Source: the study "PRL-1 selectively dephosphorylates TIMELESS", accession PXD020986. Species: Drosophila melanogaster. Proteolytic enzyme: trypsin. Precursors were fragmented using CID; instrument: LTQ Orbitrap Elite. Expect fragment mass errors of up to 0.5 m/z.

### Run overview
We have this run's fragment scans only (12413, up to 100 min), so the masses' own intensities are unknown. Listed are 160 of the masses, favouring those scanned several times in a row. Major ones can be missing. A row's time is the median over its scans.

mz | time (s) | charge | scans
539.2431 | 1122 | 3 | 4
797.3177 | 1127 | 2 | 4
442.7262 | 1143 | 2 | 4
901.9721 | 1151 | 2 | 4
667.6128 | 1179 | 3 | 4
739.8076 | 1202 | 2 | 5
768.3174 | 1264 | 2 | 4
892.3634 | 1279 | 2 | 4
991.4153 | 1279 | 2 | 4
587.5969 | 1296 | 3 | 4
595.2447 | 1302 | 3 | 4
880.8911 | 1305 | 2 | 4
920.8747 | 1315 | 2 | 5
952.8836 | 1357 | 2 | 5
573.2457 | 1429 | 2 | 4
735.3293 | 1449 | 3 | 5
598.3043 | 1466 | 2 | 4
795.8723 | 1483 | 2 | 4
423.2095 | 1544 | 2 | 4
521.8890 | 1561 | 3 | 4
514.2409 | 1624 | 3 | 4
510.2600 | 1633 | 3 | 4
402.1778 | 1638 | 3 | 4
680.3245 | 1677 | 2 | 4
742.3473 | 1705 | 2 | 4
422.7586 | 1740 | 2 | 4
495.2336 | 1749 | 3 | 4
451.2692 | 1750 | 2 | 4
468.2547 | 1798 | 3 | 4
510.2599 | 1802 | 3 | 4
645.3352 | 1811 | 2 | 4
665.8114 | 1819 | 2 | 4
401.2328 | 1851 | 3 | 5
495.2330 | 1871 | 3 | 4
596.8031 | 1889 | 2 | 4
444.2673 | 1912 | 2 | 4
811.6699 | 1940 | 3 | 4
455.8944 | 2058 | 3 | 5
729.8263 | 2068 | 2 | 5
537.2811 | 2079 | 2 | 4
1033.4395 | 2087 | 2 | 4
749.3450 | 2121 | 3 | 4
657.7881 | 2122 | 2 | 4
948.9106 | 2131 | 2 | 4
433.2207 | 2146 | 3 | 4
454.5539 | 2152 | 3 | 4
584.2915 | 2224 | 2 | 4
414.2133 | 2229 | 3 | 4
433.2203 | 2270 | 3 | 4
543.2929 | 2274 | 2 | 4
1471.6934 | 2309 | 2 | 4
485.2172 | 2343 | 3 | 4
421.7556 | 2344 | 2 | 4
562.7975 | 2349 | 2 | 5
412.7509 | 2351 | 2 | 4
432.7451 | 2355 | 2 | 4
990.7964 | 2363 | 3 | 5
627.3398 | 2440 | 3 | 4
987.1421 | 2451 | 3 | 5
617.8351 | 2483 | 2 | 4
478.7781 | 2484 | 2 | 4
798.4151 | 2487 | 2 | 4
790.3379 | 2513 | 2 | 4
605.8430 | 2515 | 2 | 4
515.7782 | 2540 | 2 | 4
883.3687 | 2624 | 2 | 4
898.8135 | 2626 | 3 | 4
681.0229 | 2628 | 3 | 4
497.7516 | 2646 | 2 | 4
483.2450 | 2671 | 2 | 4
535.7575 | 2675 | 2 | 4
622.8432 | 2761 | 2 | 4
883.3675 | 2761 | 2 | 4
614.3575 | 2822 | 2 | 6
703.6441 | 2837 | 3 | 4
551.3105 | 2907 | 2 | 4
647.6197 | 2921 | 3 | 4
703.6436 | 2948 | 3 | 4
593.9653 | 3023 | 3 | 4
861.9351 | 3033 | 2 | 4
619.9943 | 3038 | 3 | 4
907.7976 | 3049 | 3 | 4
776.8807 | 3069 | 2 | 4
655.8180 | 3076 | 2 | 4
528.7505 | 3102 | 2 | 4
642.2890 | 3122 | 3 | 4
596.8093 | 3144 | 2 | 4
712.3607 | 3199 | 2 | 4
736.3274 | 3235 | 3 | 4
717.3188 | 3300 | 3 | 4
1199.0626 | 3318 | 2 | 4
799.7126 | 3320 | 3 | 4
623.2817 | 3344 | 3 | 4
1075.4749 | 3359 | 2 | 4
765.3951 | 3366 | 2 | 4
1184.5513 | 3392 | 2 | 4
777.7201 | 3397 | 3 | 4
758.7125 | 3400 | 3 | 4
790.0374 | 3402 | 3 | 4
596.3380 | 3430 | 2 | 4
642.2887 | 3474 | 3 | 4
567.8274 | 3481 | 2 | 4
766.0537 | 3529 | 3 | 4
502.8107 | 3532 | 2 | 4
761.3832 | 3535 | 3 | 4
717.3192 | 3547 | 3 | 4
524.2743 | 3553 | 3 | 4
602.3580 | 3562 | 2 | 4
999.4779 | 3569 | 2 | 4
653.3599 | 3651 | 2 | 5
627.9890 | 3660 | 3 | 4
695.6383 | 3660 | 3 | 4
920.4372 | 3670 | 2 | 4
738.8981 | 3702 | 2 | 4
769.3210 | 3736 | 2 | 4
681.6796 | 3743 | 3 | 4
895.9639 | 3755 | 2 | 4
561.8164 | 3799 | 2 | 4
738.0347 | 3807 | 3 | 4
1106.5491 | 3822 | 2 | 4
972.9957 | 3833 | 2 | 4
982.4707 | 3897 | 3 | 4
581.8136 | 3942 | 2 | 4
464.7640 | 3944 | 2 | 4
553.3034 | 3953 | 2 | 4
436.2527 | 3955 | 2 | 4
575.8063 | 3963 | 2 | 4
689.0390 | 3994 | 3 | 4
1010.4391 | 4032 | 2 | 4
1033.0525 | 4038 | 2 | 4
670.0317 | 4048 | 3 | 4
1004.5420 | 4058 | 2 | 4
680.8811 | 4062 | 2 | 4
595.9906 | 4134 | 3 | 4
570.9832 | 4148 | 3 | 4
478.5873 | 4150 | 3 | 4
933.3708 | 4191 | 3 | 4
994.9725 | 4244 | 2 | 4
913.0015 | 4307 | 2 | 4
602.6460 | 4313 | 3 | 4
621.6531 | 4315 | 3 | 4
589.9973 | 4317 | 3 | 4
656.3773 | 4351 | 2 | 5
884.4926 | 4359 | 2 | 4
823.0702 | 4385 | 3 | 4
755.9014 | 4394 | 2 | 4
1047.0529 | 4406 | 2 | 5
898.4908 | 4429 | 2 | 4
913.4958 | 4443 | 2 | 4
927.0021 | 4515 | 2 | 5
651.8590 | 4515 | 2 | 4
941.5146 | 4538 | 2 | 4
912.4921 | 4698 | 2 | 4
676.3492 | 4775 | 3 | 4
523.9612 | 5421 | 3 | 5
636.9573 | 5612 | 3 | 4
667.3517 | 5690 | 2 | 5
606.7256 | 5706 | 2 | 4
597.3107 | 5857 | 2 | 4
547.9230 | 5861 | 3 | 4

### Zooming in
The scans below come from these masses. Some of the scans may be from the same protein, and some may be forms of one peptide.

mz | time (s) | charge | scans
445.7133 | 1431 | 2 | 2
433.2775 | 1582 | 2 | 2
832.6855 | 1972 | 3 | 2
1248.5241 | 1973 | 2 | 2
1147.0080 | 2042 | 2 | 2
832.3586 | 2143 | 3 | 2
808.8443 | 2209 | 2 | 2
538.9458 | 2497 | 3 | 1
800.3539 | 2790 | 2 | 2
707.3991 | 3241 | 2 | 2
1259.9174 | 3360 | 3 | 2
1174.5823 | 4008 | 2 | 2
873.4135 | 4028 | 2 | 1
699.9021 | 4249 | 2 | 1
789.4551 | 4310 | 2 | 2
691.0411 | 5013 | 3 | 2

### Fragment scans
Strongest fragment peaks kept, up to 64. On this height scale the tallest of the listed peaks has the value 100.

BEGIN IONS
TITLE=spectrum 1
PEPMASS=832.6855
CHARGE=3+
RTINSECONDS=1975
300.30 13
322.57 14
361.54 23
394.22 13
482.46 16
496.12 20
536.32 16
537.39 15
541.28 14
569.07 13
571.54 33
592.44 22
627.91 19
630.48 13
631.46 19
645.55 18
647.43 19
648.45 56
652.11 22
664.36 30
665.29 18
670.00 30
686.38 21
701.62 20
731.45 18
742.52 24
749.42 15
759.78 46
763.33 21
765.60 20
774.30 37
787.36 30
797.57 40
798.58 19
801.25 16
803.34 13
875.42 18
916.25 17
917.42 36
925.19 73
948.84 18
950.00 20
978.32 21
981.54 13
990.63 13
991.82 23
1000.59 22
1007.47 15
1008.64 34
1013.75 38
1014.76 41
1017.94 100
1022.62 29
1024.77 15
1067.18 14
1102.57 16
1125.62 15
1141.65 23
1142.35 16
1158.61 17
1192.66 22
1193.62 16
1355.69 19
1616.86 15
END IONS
Fragment matches: 536.32 is y6, 664.36 is y7 +Q, 1013.75 is y10 +N[+0.9840]AY, 1141.65 is y11 +Q, 571.54 is y11^2+, 774.30 is y15^2+, 925.19 is y19^2+, 1017.94 is y21^2+ +GQ, 300.30 is b3 +SDP, 648.45 is b6 +YGQ, 749.42 is b7 +T, 1007.47 is b11, 1192.66 is b13 +NA, 1355.69 is b14 +Y, 742.52 is b15^2+ +Q, 1024.77 is b20^2+, 647.43 is y7-NH3, 1616.86 is y16-NH3, 1008.64 is y21-H2O^2+, 630.48 is b6-H2O, 631.46 is b6-NH3, 731.45 is b7-H2O, 1193.62 is b13 isotope
Top hit: SDPYGQTGGSGNAYQN[+0.9840]AYQSSGASK - tentative, 45% / SDPYGQTGGSGNAYQNAYQ[+0.9840]SSGASK - tentative, 40% / another sequence or form - doubtful, 15%
Protein: Protein lingerer (lig, Q86S05)

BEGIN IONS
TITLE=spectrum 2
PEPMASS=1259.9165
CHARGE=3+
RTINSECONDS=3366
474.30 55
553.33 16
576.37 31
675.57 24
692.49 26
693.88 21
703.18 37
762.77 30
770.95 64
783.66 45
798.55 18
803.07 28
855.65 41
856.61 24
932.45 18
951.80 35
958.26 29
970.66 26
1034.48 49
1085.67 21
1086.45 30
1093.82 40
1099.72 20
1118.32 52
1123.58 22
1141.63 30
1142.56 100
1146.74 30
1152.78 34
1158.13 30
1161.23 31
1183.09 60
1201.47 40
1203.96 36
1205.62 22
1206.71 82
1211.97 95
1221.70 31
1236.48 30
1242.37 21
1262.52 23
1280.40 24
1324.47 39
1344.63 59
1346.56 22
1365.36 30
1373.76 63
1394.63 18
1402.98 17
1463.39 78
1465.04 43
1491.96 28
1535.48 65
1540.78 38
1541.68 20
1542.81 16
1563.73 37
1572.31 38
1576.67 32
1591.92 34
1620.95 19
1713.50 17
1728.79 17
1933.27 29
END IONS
Fragment matches: 1086.45 is y9, 1205.62 is y22^2+, 1346.56 is b24^2+
Top hit: DEWFTEVDETDGTALPEMPILTVTVHDEDETNK as its M+1 isotope - tentative, 60% / RTGVQEANWYGSITQASTVFIGSDEDGGDVYVPMK - doubtful, 15% / another sequence or form - doubtful, 25%
Protein: Neural-cadherin (CadN, O15943), if the peptide is right

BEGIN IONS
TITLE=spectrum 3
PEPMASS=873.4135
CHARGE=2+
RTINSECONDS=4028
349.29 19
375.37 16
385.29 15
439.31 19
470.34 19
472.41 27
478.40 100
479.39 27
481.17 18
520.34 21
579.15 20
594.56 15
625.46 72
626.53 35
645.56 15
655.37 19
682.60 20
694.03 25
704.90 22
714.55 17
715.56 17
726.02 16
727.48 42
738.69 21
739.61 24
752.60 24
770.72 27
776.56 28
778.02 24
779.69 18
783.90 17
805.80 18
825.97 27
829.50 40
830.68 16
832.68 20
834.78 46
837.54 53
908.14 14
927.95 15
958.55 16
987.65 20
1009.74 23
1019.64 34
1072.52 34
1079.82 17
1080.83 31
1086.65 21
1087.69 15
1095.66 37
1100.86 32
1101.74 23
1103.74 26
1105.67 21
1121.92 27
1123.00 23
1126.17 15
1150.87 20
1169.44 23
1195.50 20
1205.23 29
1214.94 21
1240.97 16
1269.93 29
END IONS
Fragment matches: 478.40 is y4, 625.46 is y5 +F, 738.69 is y6 +L, 1079.82 is y9 +DIL, 1150.87 is y10 +A, 349.29 is b3 +M[+15.9949]NS, 579.15 is b5-NH3, 479.39 is y4 isotope, 626.53 is y5 isotope
Top hit: M[+15.9949]NSSC[+57.0215]ADILLFPAYK - fairly confident, 95%
Protein: Pre-mRNA-processing-splicing factor 8 (Prp8, A1Z8U0)

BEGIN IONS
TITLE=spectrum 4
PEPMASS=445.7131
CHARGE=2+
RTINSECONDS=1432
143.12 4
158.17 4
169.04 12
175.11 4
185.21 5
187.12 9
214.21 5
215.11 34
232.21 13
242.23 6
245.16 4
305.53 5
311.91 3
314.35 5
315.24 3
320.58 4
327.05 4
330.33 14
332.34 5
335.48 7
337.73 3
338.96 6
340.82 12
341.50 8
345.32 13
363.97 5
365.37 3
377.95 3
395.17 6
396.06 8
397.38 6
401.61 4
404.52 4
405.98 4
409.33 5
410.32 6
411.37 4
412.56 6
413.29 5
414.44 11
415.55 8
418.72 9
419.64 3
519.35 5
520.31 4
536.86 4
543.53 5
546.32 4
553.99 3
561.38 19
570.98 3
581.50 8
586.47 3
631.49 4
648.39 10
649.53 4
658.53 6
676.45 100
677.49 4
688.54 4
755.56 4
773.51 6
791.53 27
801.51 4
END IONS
Fragment matches: 175.11 is y1 +R, 232.21 is y2 +G, 345.32 is y3 +L, 561.38 is y5 +ES, 676.45 is y6 +D, 791.53 is y7 +D, 215.11 is b2 +VD, 330.33 is b3 +D, 546.32 is b5 +ES, 158.17 is y1-NH3, 214.21 is y2-H2O, 773.51 is y7-H2O, 187.12 is a2, 677.49 is y6 isotope
Top hit: VDDESLGR - confident, 99%
Protein: Pre-mRNA-processing-splicing factor 8 (Prp8, A1Z8U0)

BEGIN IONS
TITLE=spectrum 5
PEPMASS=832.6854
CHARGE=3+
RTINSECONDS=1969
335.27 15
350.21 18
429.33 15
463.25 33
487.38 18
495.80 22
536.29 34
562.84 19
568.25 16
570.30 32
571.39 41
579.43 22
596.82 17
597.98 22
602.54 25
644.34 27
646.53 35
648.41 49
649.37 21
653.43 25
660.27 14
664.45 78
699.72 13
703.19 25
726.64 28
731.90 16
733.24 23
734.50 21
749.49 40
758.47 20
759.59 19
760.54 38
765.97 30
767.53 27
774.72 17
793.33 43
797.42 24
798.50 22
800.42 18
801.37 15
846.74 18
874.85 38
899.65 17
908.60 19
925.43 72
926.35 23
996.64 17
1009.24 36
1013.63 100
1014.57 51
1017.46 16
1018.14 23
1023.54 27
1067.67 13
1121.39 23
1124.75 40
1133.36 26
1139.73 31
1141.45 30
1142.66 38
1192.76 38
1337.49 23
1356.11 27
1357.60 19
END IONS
Fragment matches: 536.29 is y6, 664.45 is y7 +Q, 1013.63 is y10 +N[+0.9840]AY, 1141.45 is y11 +Q, 571.39 is y11^2+, 874.85 is y18^2+, 1017.46 is y21^2+ +GQT, 463.25 is b4, 648.41 is b6 +GQ, 749.49 is b7 +T, 1121.39 is b12, 1192.76 is b13 +A, 596.82 is b13^2+, 996.64 is y10-NH3, 649.37 is b6 isotope, 1014.57 is y10 isotope
Top hit: SDPYGQTGGSGNAYQN[+0.9840]AYQSSGASK - leaning, 80% / another sequence or form - doubtful, 20%
Protein: Protein lingerer (lig, Q86S05), if the peptide is right

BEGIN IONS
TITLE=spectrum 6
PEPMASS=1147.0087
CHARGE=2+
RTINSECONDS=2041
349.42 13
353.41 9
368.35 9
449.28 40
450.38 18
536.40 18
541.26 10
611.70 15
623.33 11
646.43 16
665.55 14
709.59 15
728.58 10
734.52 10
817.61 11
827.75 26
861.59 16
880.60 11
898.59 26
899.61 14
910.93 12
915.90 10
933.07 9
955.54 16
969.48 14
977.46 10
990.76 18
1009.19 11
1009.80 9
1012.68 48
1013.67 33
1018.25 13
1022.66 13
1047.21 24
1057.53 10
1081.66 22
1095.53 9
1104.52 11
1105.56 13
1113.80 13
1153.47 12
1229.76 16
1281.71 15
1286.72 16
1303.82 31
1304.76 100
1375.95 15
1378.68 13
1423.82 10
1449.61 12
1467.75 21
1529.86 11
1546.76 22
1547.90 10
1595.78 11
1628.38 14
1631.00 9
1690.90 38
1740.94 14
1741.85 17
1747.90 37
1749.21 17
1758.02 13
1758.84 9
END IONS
Fragment matches: 449.28 is y5, 536.40 is y6 +S, 827.75 is y8 +YQ, 898.59 is y9 +A, 1012.68 is y10 +N, 1303.82 is y12 +YQ, 990.76 is b11, 1281.71 is b13 +YQ, 1758.02 is b17, 646.43 is y7-H2O, 880.60 is y9-H2O, 1286.72 is y12-NH3, 1378.68 is b14-NH3, 1740.94 is b17-NH3, 899.61 is y9 isotope, 1013.67 is y10 isotope, 1741.85 is b17-NH3 isotope, 1758.84 is b17 isotope
Top hit: PYGQTGGSGNAYQNAYQSSGASK - leaning, 70% / another sequence or form - doubtful, 30%
Protein: Protein lingerer (lig, Q86S05), if the peptide is right

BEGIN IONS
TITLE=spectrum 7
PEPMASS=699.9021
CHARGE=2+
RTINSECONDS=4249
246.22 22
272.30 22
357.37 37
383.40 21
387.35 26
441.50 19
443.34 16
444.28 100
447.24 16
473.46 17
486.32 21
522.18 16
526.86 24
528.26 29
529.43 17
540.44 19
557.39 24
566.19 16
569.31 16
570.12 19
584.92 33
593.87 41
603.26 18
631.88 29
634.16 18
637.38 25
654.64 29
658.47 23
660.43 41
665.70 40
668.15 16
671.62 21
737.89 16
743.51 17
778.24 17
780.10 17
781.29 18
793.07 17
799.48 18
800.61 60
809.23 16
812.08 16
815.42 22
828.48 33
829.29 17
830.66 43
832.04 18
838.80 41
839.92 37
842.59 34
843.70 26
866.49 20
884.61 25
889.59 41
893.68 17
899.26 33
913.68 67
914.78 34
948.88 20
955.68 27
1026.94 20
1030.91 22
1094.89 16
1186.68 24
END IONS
Fragment matches: 357.37 is y3 +PIK, 444.28 is y4 +S, 557.39 is y5 +I, 800.61 is y7 +NE, 913.68 is y8 +L, 1186.68 is y10 +C[+57.0215]L, 593.87 is y10^2+, 486.32 is b4, 842.59 is b7 +LNE, 955.68 is b8 +I, 540.44 is y5-NH3, 914.78 is y8 isotope
Top hit: LVC[+57.0215]LLNEISPIK - confident, 99%
Protein: RNA helicase (mahe, Q9W3M7)

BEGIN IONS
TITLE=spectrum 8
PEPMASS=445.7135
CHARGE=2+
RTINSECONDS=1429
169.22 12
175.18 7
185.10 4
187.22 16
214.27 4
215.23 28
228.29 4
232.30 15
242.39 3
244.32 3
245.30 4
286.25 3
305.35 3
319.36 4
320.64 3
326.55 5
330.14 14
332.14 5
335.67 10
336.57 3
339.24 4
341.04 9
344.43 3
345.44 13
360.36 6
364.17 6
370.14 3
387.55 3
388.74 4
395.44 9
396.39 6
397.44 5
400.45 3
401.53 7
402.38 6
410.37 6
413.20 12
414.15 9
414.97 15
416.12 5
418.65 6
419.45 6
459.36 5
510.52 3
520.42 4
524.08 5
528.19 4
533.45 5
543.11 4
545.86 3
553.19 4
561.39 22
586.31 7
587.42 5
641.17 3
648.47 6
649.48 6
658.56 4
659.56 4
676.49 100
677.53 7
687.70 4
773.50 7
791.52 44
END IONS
The same precursor as scan 4 and at about the same time. Shared peaks include scan 4's b2, b3, y1, y2, y3, y5, y6 and y7.
Fragment matches: 175.18 is y1 +R, 232.30 is y2 +G, 345.44 is y3 +L, 561.39 is y5 +ES, 676.49 is y6 +D, 791.52 is y7 +D, 215.23 is b2 +VD, 330.14 is b3 +D, 459.36 is b4 +E, 214.27 is y2-H2O, 773.50 is y7-H2O, 187.22 is a2, 677.53 is y6 isotope
Top hit: VDDESLGR - confident, 99%
Protein: Pre-mRNA-processing-splicing factor 8 (Prp8, A1Z8U0)

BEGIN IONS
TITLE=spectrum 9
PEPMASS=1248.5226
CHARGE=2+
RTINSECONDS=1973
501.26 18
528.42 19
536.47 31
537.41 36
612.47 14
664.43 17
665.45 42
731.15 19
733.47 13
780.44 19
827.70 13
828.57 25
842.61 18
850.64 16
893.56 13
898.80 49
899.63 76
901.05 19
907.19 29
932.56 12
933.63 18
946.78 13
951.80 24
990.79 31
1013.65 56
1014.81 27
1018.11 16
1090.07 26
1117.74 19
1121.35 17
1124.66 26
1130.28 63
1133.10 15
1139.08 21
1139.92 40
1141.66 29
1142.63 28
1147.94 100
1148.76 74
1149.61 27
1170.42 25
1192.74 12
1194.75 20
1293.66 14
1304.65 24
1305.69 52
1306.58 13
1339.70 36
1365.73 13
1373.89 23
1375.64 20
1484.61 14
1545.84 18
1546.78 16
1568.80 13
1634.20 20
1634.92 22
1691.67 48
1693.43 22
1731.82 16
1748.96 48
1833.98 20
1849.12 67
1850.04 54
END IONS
Fragment matches: 536.47 is y6, 665.45 is y7 +Q[+0.9840], 828.57 is y8 +Y, 899.63 is y9 +A, 1013.65 is y10 +N, 1141.66 is y11 +Q, 1304.65 is y12 +Y, 1375.64 is y13 +A, 1849.12 is y19, 1147.94 is y23^2+, 1192.74 is b13, 1124.66 is y11-NH3, 932.56 is b10-H2O, 933.63 is b10-NH3, 1014.81 is y10 isotope, 1850.04 is y19 isotope
Top hit: SDPYGQTGGSGNAYQNAYQ[+0.9840]SSGASK - tentative, 50% / SDPYGQTGGSGNAYQN[+0.9840]AYQSSGASK - tentative, 40%
Protein: Protein lingerer (lig, Q86S05)

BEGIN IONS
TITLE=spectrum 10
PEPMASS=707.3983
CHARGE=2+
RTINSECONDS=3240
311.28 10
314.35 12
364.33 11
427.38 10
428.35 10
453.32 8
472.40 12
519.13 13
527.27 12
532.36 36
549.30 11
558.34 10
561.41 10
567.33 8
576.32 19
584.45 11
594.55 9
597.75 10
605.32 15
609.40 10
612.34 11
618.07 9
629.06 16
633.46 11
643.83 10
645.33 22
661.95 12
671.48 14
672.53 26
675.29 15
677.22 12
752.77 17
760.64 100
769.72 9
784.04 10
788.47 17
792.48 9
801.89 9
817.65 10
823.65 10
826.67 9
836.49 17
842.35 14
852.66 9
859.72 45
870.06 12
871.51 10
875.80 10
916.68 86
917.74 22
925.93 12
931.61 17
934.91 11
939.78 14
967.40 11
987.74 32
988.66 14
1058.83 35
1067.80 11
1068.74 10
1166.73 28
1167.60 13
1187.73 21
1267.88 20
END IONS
Fragment matches: 532.36 is y5, 760.64 is y7 +DL, 859.72 is y8 +V, 916.68 is y9 +G, 987.74 is y10 +A, 1058.83 is y11 +A, 1187.73 is y12 +E, 594.55 is y12^2+, 427.38 is b4, 769.72 is b8, 939.78 is b10 +LG, 1067.80 is b11 +Q, 1166.73 is b12 +V, 1267.88 is b13 +T, 917.74 is y9 isotope, 988.66 is y10 isotope, 1167.60 is b12 isotope
Top hit: ILEAAGVDLGQVTK - confident, 99%
Protein: Protein BCL9 homolog (lgs, Q961D9)

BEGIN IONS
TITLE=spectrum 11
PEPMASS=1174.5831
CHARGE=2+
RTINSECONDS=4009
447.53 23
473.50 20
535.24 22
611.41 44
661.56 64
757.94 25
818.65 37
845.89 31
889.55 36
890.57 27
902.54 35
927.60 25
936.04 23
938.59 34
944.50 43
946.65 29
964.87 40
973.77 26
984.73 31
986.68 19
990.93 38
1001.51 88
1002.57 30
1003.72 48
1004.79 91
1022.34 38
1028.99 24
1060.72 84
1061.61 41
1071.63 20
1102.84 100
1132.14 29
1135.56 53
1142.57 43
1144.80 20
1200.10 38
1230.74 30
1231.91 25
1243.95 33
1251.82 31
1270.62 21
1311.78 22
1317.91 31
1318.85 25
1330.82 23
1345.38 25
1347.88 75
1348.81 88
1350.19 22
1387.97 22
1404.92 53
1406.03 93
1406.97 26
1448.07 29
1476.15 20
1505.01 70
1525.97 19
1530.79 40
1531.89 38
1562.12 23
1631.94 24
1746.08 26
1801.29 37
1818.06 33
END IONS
Fragment matches: 818.65 is y7, 889.55 is y8 +A, 1003.72 is y9 +N, 1102.84 is y10 +V, 1347.88 is y13 +SSA, 944.50 is y18^2+, 902.54 is b8, 1001.51 is b9 +V, 1530.79 is b15, 986.68 is y9-NH3, 1330.82 is y13-NH3, 1071.63 is b10-NH3, 973.77 is a9, 1631.94 is b16 or y16, 1002.57 is b9 isotope, 1531.89 is b15 isotope
Top hit: [+57.0215]-STSQQQQGVSSAVNATIDQLTK - doubtful, 35% / another sequence or form - leaning, 65%
Protein: Protein lingerer (lig, Q86S05), if the peptide is right

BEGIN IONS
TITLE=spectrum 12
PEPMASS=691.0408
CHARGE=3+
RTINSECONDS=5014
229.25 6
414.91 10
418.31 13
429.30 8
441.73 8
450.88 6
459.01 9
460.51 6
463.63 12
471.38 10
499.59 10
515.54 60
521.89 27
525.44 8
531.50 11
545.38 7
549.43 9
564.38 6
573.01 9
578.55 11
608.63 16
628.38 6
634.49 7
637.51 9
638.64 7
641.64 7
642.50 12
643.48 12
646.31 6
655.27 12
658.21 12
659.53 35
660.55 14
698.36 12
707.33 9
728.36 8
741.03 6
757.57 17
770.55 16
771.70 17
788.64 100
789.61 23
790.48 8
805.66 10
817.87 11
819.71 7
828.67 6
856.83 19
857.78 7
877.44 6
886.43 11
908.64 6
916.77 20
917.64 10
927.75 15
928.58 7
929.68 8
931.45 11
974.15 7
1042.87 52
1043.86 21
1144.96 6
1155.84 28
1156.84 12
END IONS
Fragment matches: 545.38 is y4, 757.57 is y6 +VI, 414.91 is y7^2+ +A, 927.75 is y8 +V, 573.01 is b11^2+, 658.21 is b13^2+ +VA, 707.33 is b14^2+ +V, 928.58 is y8 isotope
Top hit: LSDGKPNMAETVAVIERLK - doubtful, 30% / another sequence or form - leaning, 70%
Protein: Karst, isoform E (kst, A8JNJ6), if the peptide is right

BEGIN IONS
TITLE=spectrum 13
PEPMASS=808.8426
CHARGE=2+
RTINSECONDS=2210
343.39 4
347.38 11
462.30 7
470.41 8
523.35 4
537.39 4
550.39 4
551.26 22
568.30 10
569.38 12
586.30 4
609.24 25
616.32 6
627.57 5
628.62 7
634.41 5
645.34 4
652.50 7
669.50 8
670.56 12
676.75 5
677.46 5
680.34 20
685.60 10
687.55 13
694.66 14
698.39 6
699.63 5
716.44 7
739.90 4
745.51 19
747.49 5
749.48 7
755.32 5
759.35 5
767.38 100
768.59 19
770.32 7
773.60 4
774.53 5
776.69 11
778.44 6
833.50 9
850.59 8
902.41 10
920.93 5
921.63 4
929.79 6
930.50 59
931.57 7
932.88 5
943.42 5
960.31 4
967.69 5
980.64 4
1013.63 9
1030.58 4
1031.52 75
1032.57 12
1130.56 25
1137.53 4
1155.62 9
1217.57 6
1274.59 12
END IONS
Fragment matches: 347.38 is y3 +DGR, 462.30 is y4 +N[+0.9840], 609.24 is y5 +M[+15.9949], 680.34 is y6 +A, 767.38 is y7 +S, 930.50 is y8 +Y, 1031.52 is y9 +T, 1130.56 is y10 +V, 1217.57 is y11 +S, 1274.59 is y12 +G, 694.66 is y13^2+ +L, 343.39 is b3 +DNL, 586.30 is b6 +GSV, 687.55 is b7 +T, 850.59 is b8 +Y, 1155.62 is b11 +SAM[+15.9949], 749.48 is y7-H2O, 685.60 is y13-H2O^2+, 470.41 is b5-NH3, 568.30 is b6-H2O, 569.38 is b6-NH3, 669.50 is b7-H2O, 833.50 is b8-NH3, 1137.53 is b11-H2O, 931.57 is y8 isotope, 1032.57 is y9 isotope
Top hit: DNLGSVTYSAM[+15.9949]N[+0.9840]DGR - fairly confident, 95%
Protein: Protein lingerer (lig, Q86S05)

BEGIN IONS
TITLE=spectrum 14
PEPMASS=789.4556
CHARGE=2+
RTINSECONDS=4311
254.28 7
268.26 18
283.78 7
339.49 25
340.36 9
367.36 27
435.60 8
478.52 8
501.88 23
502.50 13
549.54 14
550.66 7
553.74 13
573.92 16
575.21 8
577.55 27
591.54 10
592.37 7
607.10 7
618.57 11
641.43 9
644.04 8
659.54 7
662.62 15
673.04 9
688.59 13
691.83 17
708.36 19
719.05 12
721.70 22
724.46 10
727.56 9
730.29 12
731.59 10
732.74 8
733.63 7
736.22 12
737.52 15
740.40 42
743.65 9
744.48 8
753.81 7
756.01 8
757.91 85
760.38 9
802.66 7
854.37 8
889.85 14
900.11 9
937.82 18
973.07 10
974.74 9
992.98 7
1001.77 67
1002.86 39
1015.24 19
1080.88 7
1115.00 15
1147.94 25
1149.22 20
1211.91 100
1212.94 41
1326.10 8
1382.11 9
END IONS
Fragment matches: 662.62 is y5, 1001.77 is y8 +PIE, 1211.91 is y10 +PI, 1382.11 is y12 +GL, 691.83 is y12^2+, 740.40 is y13^2+ +P, 254.28 is b3 +VPG, 367.36 is b4 +L, 577.55 is b6 +PI, 339.49 is a4, 549.54 is a6, 1002.86 is y8 isotope, 1212.94 is y10 isotope
Top hit: VPGLPIPIENM[+15.9949]ILR - confident, 98%
Protein: Pre-mRNA-processing-splicing factor 8 (Prp8, A1Z8U0)

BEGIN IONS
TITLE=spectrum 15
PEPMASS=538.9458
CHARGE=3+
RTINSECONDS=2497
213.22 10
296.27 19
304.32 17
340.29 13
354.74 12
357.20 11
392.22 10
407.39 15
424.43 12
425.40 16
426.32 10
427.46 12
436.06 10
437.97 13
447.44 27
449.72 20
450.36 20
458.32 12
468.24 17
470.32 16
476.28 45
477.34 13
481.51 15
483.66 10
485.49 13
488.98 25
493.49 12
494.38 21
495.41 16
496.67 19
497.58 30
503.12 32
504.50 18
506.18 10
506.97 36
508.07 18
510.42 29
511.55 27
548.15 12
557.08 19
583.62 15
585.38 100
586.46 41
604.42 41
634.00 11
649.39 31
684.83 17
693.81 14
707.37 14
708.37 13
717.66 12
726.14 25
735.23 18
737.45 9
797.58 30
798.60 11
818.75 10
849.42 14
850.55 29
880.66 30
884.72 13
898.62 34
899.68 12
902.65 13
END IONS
Fragment matches: nothing assigned
Top hit: not identified

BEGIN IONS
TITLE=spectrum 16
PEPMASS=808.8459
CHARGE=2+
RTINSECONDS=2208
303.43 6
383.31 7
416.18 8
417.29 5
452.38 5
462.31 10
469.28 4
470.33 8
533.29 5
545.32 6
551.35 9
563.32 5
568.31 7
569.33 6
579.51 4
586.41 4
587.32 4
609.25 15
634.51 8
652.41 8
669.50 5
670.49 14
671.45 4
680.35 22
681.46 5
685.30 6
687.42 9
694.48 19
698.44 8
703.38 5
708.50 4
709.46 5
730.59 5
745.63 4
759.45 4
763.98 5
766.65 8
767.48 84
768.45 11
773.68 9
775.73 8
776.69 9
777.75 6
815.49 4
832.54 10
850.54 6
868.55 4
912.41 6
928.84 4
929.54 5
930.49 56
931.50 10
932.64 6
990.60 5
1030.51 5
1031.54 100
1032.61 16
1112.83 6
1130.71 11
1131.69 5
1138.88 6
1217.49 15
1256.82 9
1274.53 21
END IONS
The same precursor as scan 13 and at about the same time. The peaks in common include scan 13's y6, y7, y8, y9, y10, y11, y12 and y13^2+.
Fragment matches: 462.31 is y4, 609.25 is y5 +M[+15.9949], 680.35 is y6 +A, 767.48 is y7 +S, 930.49 is y8 +Y, 1031.54 is y9 +T, 1130.71 is y10 +V, 1217.49 is y11 +S, 1274.53 is y12 +G, 694.48 is y13^2+ +L, 586.41 is b6, 687.42 is b7 +T, 850.54 is b8 +Y, 912.41 is y8-H2O, 383.31 is b4-NH3, 469.28 is b5-H2O, 470.33 is b5-NH3, 568.31 is b6-H2O, 669.50 is b7-H2O, 670.49 is b7-NH3, 832.54 is b8-H2O, 990.60 is b10-H2O, 671.45 is b7-NH3 isotope, 681.46 is y6 isotope, 768.45 is y7 isotope, 931.50 is y8 isotope, 1032.61 is y9 isotope, 1131.69 is y10 isotope
Top hit: DNLGSVTYSAM[+15.9949]N[+0.9840]DGR - fairly confident, 95%
Protein: Protein lingerer (lig, Q86S05)

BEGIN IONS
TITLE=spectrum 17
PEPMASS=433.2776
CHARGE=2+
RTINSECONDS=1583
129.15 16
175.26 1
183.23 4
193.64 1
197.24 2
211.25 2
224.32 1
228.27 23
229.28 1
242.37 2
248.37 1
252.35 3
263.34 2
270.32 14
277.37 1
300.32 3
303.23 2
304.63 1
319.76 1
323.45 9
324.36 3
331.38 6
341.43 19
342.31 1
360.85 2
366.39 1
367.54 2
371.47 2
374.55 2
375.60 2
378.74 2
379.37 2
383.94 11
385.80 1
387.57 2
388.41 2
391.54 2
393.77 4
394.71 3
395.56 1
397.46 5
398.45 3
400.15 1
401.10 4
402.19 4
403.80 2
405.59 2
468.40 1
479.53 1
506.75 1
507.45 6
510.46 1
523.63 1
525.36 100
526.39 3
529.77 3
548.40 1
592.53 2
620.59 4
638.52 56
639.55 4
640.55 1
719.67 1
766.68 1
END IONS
Fragment matches: 331.38 is y3 +PSK, 525.36 is y5 +PP, 638.52 is y6 +L, 383.94 is y7^2+ +K, 228.27 is b2 +VK, 341.43 is b3 +L, 129.15 is y1-H2O, 620.59 is y6-H2O, 211.25 is b2-NH3, 323.45 is b3-H2O, 526.39 is y5 isotope, 639.55 is y6 isotope
Top hit: VKLPPPSK - confident, 99%
Protein: Protein lingerer (lig, Q86S05)

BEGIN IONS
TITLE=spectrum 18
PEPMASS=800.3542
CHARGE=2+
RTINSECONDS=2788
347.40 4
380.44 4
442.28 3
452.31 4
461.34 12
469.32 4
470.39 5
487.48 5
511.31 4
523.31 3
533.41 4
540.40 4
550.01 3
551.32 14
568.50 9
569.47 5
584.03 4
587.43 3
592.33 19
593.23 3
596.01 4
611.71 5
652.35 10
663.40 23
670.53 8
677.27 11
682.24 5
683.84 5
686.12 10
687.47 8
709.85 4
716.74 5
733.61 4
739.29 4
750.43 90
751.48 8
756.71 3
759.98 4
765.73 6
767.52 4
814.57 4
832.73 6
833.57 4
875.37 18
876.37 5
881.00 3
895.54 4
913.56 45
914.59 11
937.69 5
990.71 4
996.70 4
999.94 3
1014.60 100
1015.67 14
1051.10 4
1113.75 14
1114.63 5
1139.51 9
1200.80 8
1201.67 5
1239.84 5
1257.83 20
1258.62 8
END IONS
Relative to scan 13, this peptide measures about 16.98 Da lighter. Recurring here: scan 13's b7 and y3. Moved by the same mass: that scan's y5 to 592.33, y6 to 663.40, y7 to 750.43, y8 to 913.56, y9 to 1014.60.
Fragment matches: 347.40 is y3 +DGR, 461.34 is y4 +N, 592.33 is y5 +M, 663.40 is y6 +A, 750.43 is y7 +S, 913.56 is y8 +Y, 1014.60 is y9 +T, 1113.75 is y10 +V, 1200.80 is y11 +S, 1257.83 is y12 +G, 686.12 is y13^2+ +L, 487.48 is b5, 687.47 is b7 +VT, 937.69 is b9 +YS, 1139.51 is b11 +AM, 895.54 is y8-H2O, 469.32 is b5-H2O, 470.39 is b5-NH3, 568.50 is b6-H2O, 670.53 is b7-NH3, 593.23 is y5 isotope, 751.48 is y7 isotope, 914.59 is y8 isotope, 1015.67 is y9 isotope, 1114.63 is y10 isotope, 1201.67 is y11 isotope
Top hit: DNLGSVTYSAMNDGR - confident, 99%
Protein: Protein lingerer (lig, Q86S05)

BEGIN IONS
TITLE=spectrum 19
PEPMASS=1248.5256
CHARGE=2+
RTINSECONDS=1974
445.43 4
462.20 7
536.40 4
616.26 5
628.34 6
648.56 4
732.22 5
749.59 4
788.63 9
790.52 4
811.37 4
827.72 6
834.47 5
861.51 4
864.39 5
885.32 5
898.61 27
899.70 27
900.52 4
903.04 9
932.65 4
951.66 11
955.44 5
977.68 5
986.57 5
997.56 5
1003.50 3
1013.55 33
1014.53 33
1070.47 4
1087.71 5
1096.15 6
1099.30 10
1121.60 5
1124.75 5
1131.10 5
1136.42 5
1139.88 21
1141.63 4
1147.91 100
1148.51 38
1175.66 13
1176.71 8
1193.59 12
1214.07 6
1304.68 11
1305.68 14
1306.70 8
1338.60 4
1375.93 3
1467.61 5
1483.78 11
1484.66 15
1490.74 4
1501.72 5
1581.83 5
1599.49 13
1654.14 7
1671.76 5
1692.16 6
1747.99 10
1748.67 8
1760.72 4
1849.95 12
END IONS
Fragment matches: 536.40 is y6, 898.61 is y9 +AYQ, 1013.55 is y10 +N[+0.9840], 1141.63 is y11 +Q, 1304.68 is y12 +Y, 1747.99 is y18, 1099.30 is y22^2+, 1147.91 is y23^2+ +P, 749.59 is b7, 1121.60 is b12, 1483.78 is b15 +AYQ, 445.43 is b4-H2O, 932.65 is b10-H2O, 1175.66 is b13-NH3, 1338.60 is b14-NH3, 1581.83 is b16-NH3, 1176.71 is b13-NH3 isotope
Top hit: SDPYGQTGGSGNAYQN[+0.9840]AYQSSGASK - leaning, 80% / SDPYGQTGGSGNAYQNAYQ[+0.9840]SSGASK - doubtful, 5% / another sequence or form - doubtful, 15%
Protein: Protein lingerer (lig, Q86S05)

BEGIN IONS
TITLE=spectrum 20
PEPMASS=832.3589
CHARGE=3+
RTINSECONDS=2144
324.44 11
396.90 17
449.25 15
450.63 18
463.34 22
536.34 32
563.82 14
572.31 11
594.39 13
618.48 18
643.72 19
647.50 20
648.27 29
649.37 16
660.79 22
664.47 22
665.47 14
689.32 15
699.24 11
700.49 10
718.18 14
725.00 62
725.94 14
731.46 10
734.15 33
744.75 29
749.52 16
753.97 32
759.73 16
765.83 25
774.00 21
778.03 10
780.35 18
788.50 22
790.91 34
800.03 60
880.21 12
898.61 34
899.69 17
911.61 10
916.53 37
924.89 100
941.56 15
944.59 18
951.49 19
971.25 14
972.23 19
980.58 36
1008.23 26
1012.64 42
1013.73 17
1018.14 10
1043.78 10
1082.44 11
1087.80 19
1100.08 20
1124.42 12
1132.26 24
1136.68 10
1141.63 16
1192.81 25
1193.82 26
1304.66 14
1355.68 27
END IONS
Fragment matches: 449.25 is y5, 536.34 is y6 +S, 664.47 is y7 +Q, 898.61 is y9 +AY, 1012.64 is y10 +N, 924.89 is y19^2+, 463.34 is b4, 749.52 is b7 +GQT, 1355.68 is b14, 916.53 is b18^2+, 980.58 is b19^2+ +Q, 731.46 is b7-H2O, 788.50 is b8-H2O, 899.69 is y9 isotope, 1013.73 is y10 isotope
Top hit: SDPYGQTGGSGNAYQNAYQSSGASK - fairly confident, 90%
Protein: Protein lingerer (lig, Q86S05)

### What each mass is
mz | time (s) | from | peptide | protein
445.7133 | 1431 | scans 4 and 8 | VDDESLGR | Prp8
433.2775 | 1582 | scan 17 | VKLPPPSK | lig
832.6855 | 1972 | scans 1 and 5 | SDPYGQTGGSGNAYQN[+0.9840]AYQSSGASK (uncertain) | lig, if the peptide is right
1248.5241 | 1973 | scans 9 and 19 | SDPYGQTGGSGNAYQN[+0.9840]AYQSSGASK (site uncertain) | lig
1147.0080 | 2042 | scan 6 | PYGQTGGSGNAYQNAYQSSGASK (uncertain) | lig, if the peptide is right
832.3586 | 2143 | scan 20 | SDPYGQTGGSGNAYQNAYQSSGASK | lig
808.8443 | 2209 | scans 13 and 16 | DNLGSVTYSAM[+15.9949]N[+0.9840]DGR | lig
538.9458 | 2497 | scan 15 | unassigned | -
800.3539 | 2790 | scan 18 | DNLGSVTYSAMNDGR | lig
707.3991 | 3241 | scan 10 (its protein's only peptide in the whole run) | ILEAAGVDLGQVTK | lgs (rests on one peptide)
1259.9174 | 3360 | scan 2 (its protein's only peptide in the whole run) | DEWFTEVDETDGTALPEMPILTVTVHDEDETNK as its M+1 isotope (uncertain) | CadN, if the peptide is right (rests on one peptide)
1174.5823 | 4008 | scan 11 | [+57.0215]-STSQQQQGVSSAVNATIDQLTK (only a guess) | lig, if the peptide is right
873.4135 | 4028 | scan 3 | M[+15.9949]NSSC[+57.0215]ADILLFPAYK | Prp8
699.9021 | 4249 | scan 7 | LVC[+57.0215]LLNEISPIK | mahe
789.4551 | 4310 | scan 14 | VPGLPIPIENM[+15.9949]ILR | Prp8
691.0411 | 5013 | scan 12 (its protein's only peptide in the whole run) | LSDGKPNMAETVAVIERLK (only a guess) | kst, if the peptide is right (rests on one peptide)

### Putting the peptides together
- Scans 1, 9, 13, 16, 17, 18, 19 and 20: 3 peptides of Protein lingerer (lig, Q86S05). These scans cover residues 571-578, 694-718 and 1096-1110 of its 1375 residues. Scans 5, 6 and 11 may belong here too.
- Scans 3, 4, 8 and 14: 3 peptides of Pre-mRNA-processing-splicing factor 8 (Prp8, A1Z8U0). These scans cover residues 788-801, 1292-1299 and 1682-1696 of its 2396 residues.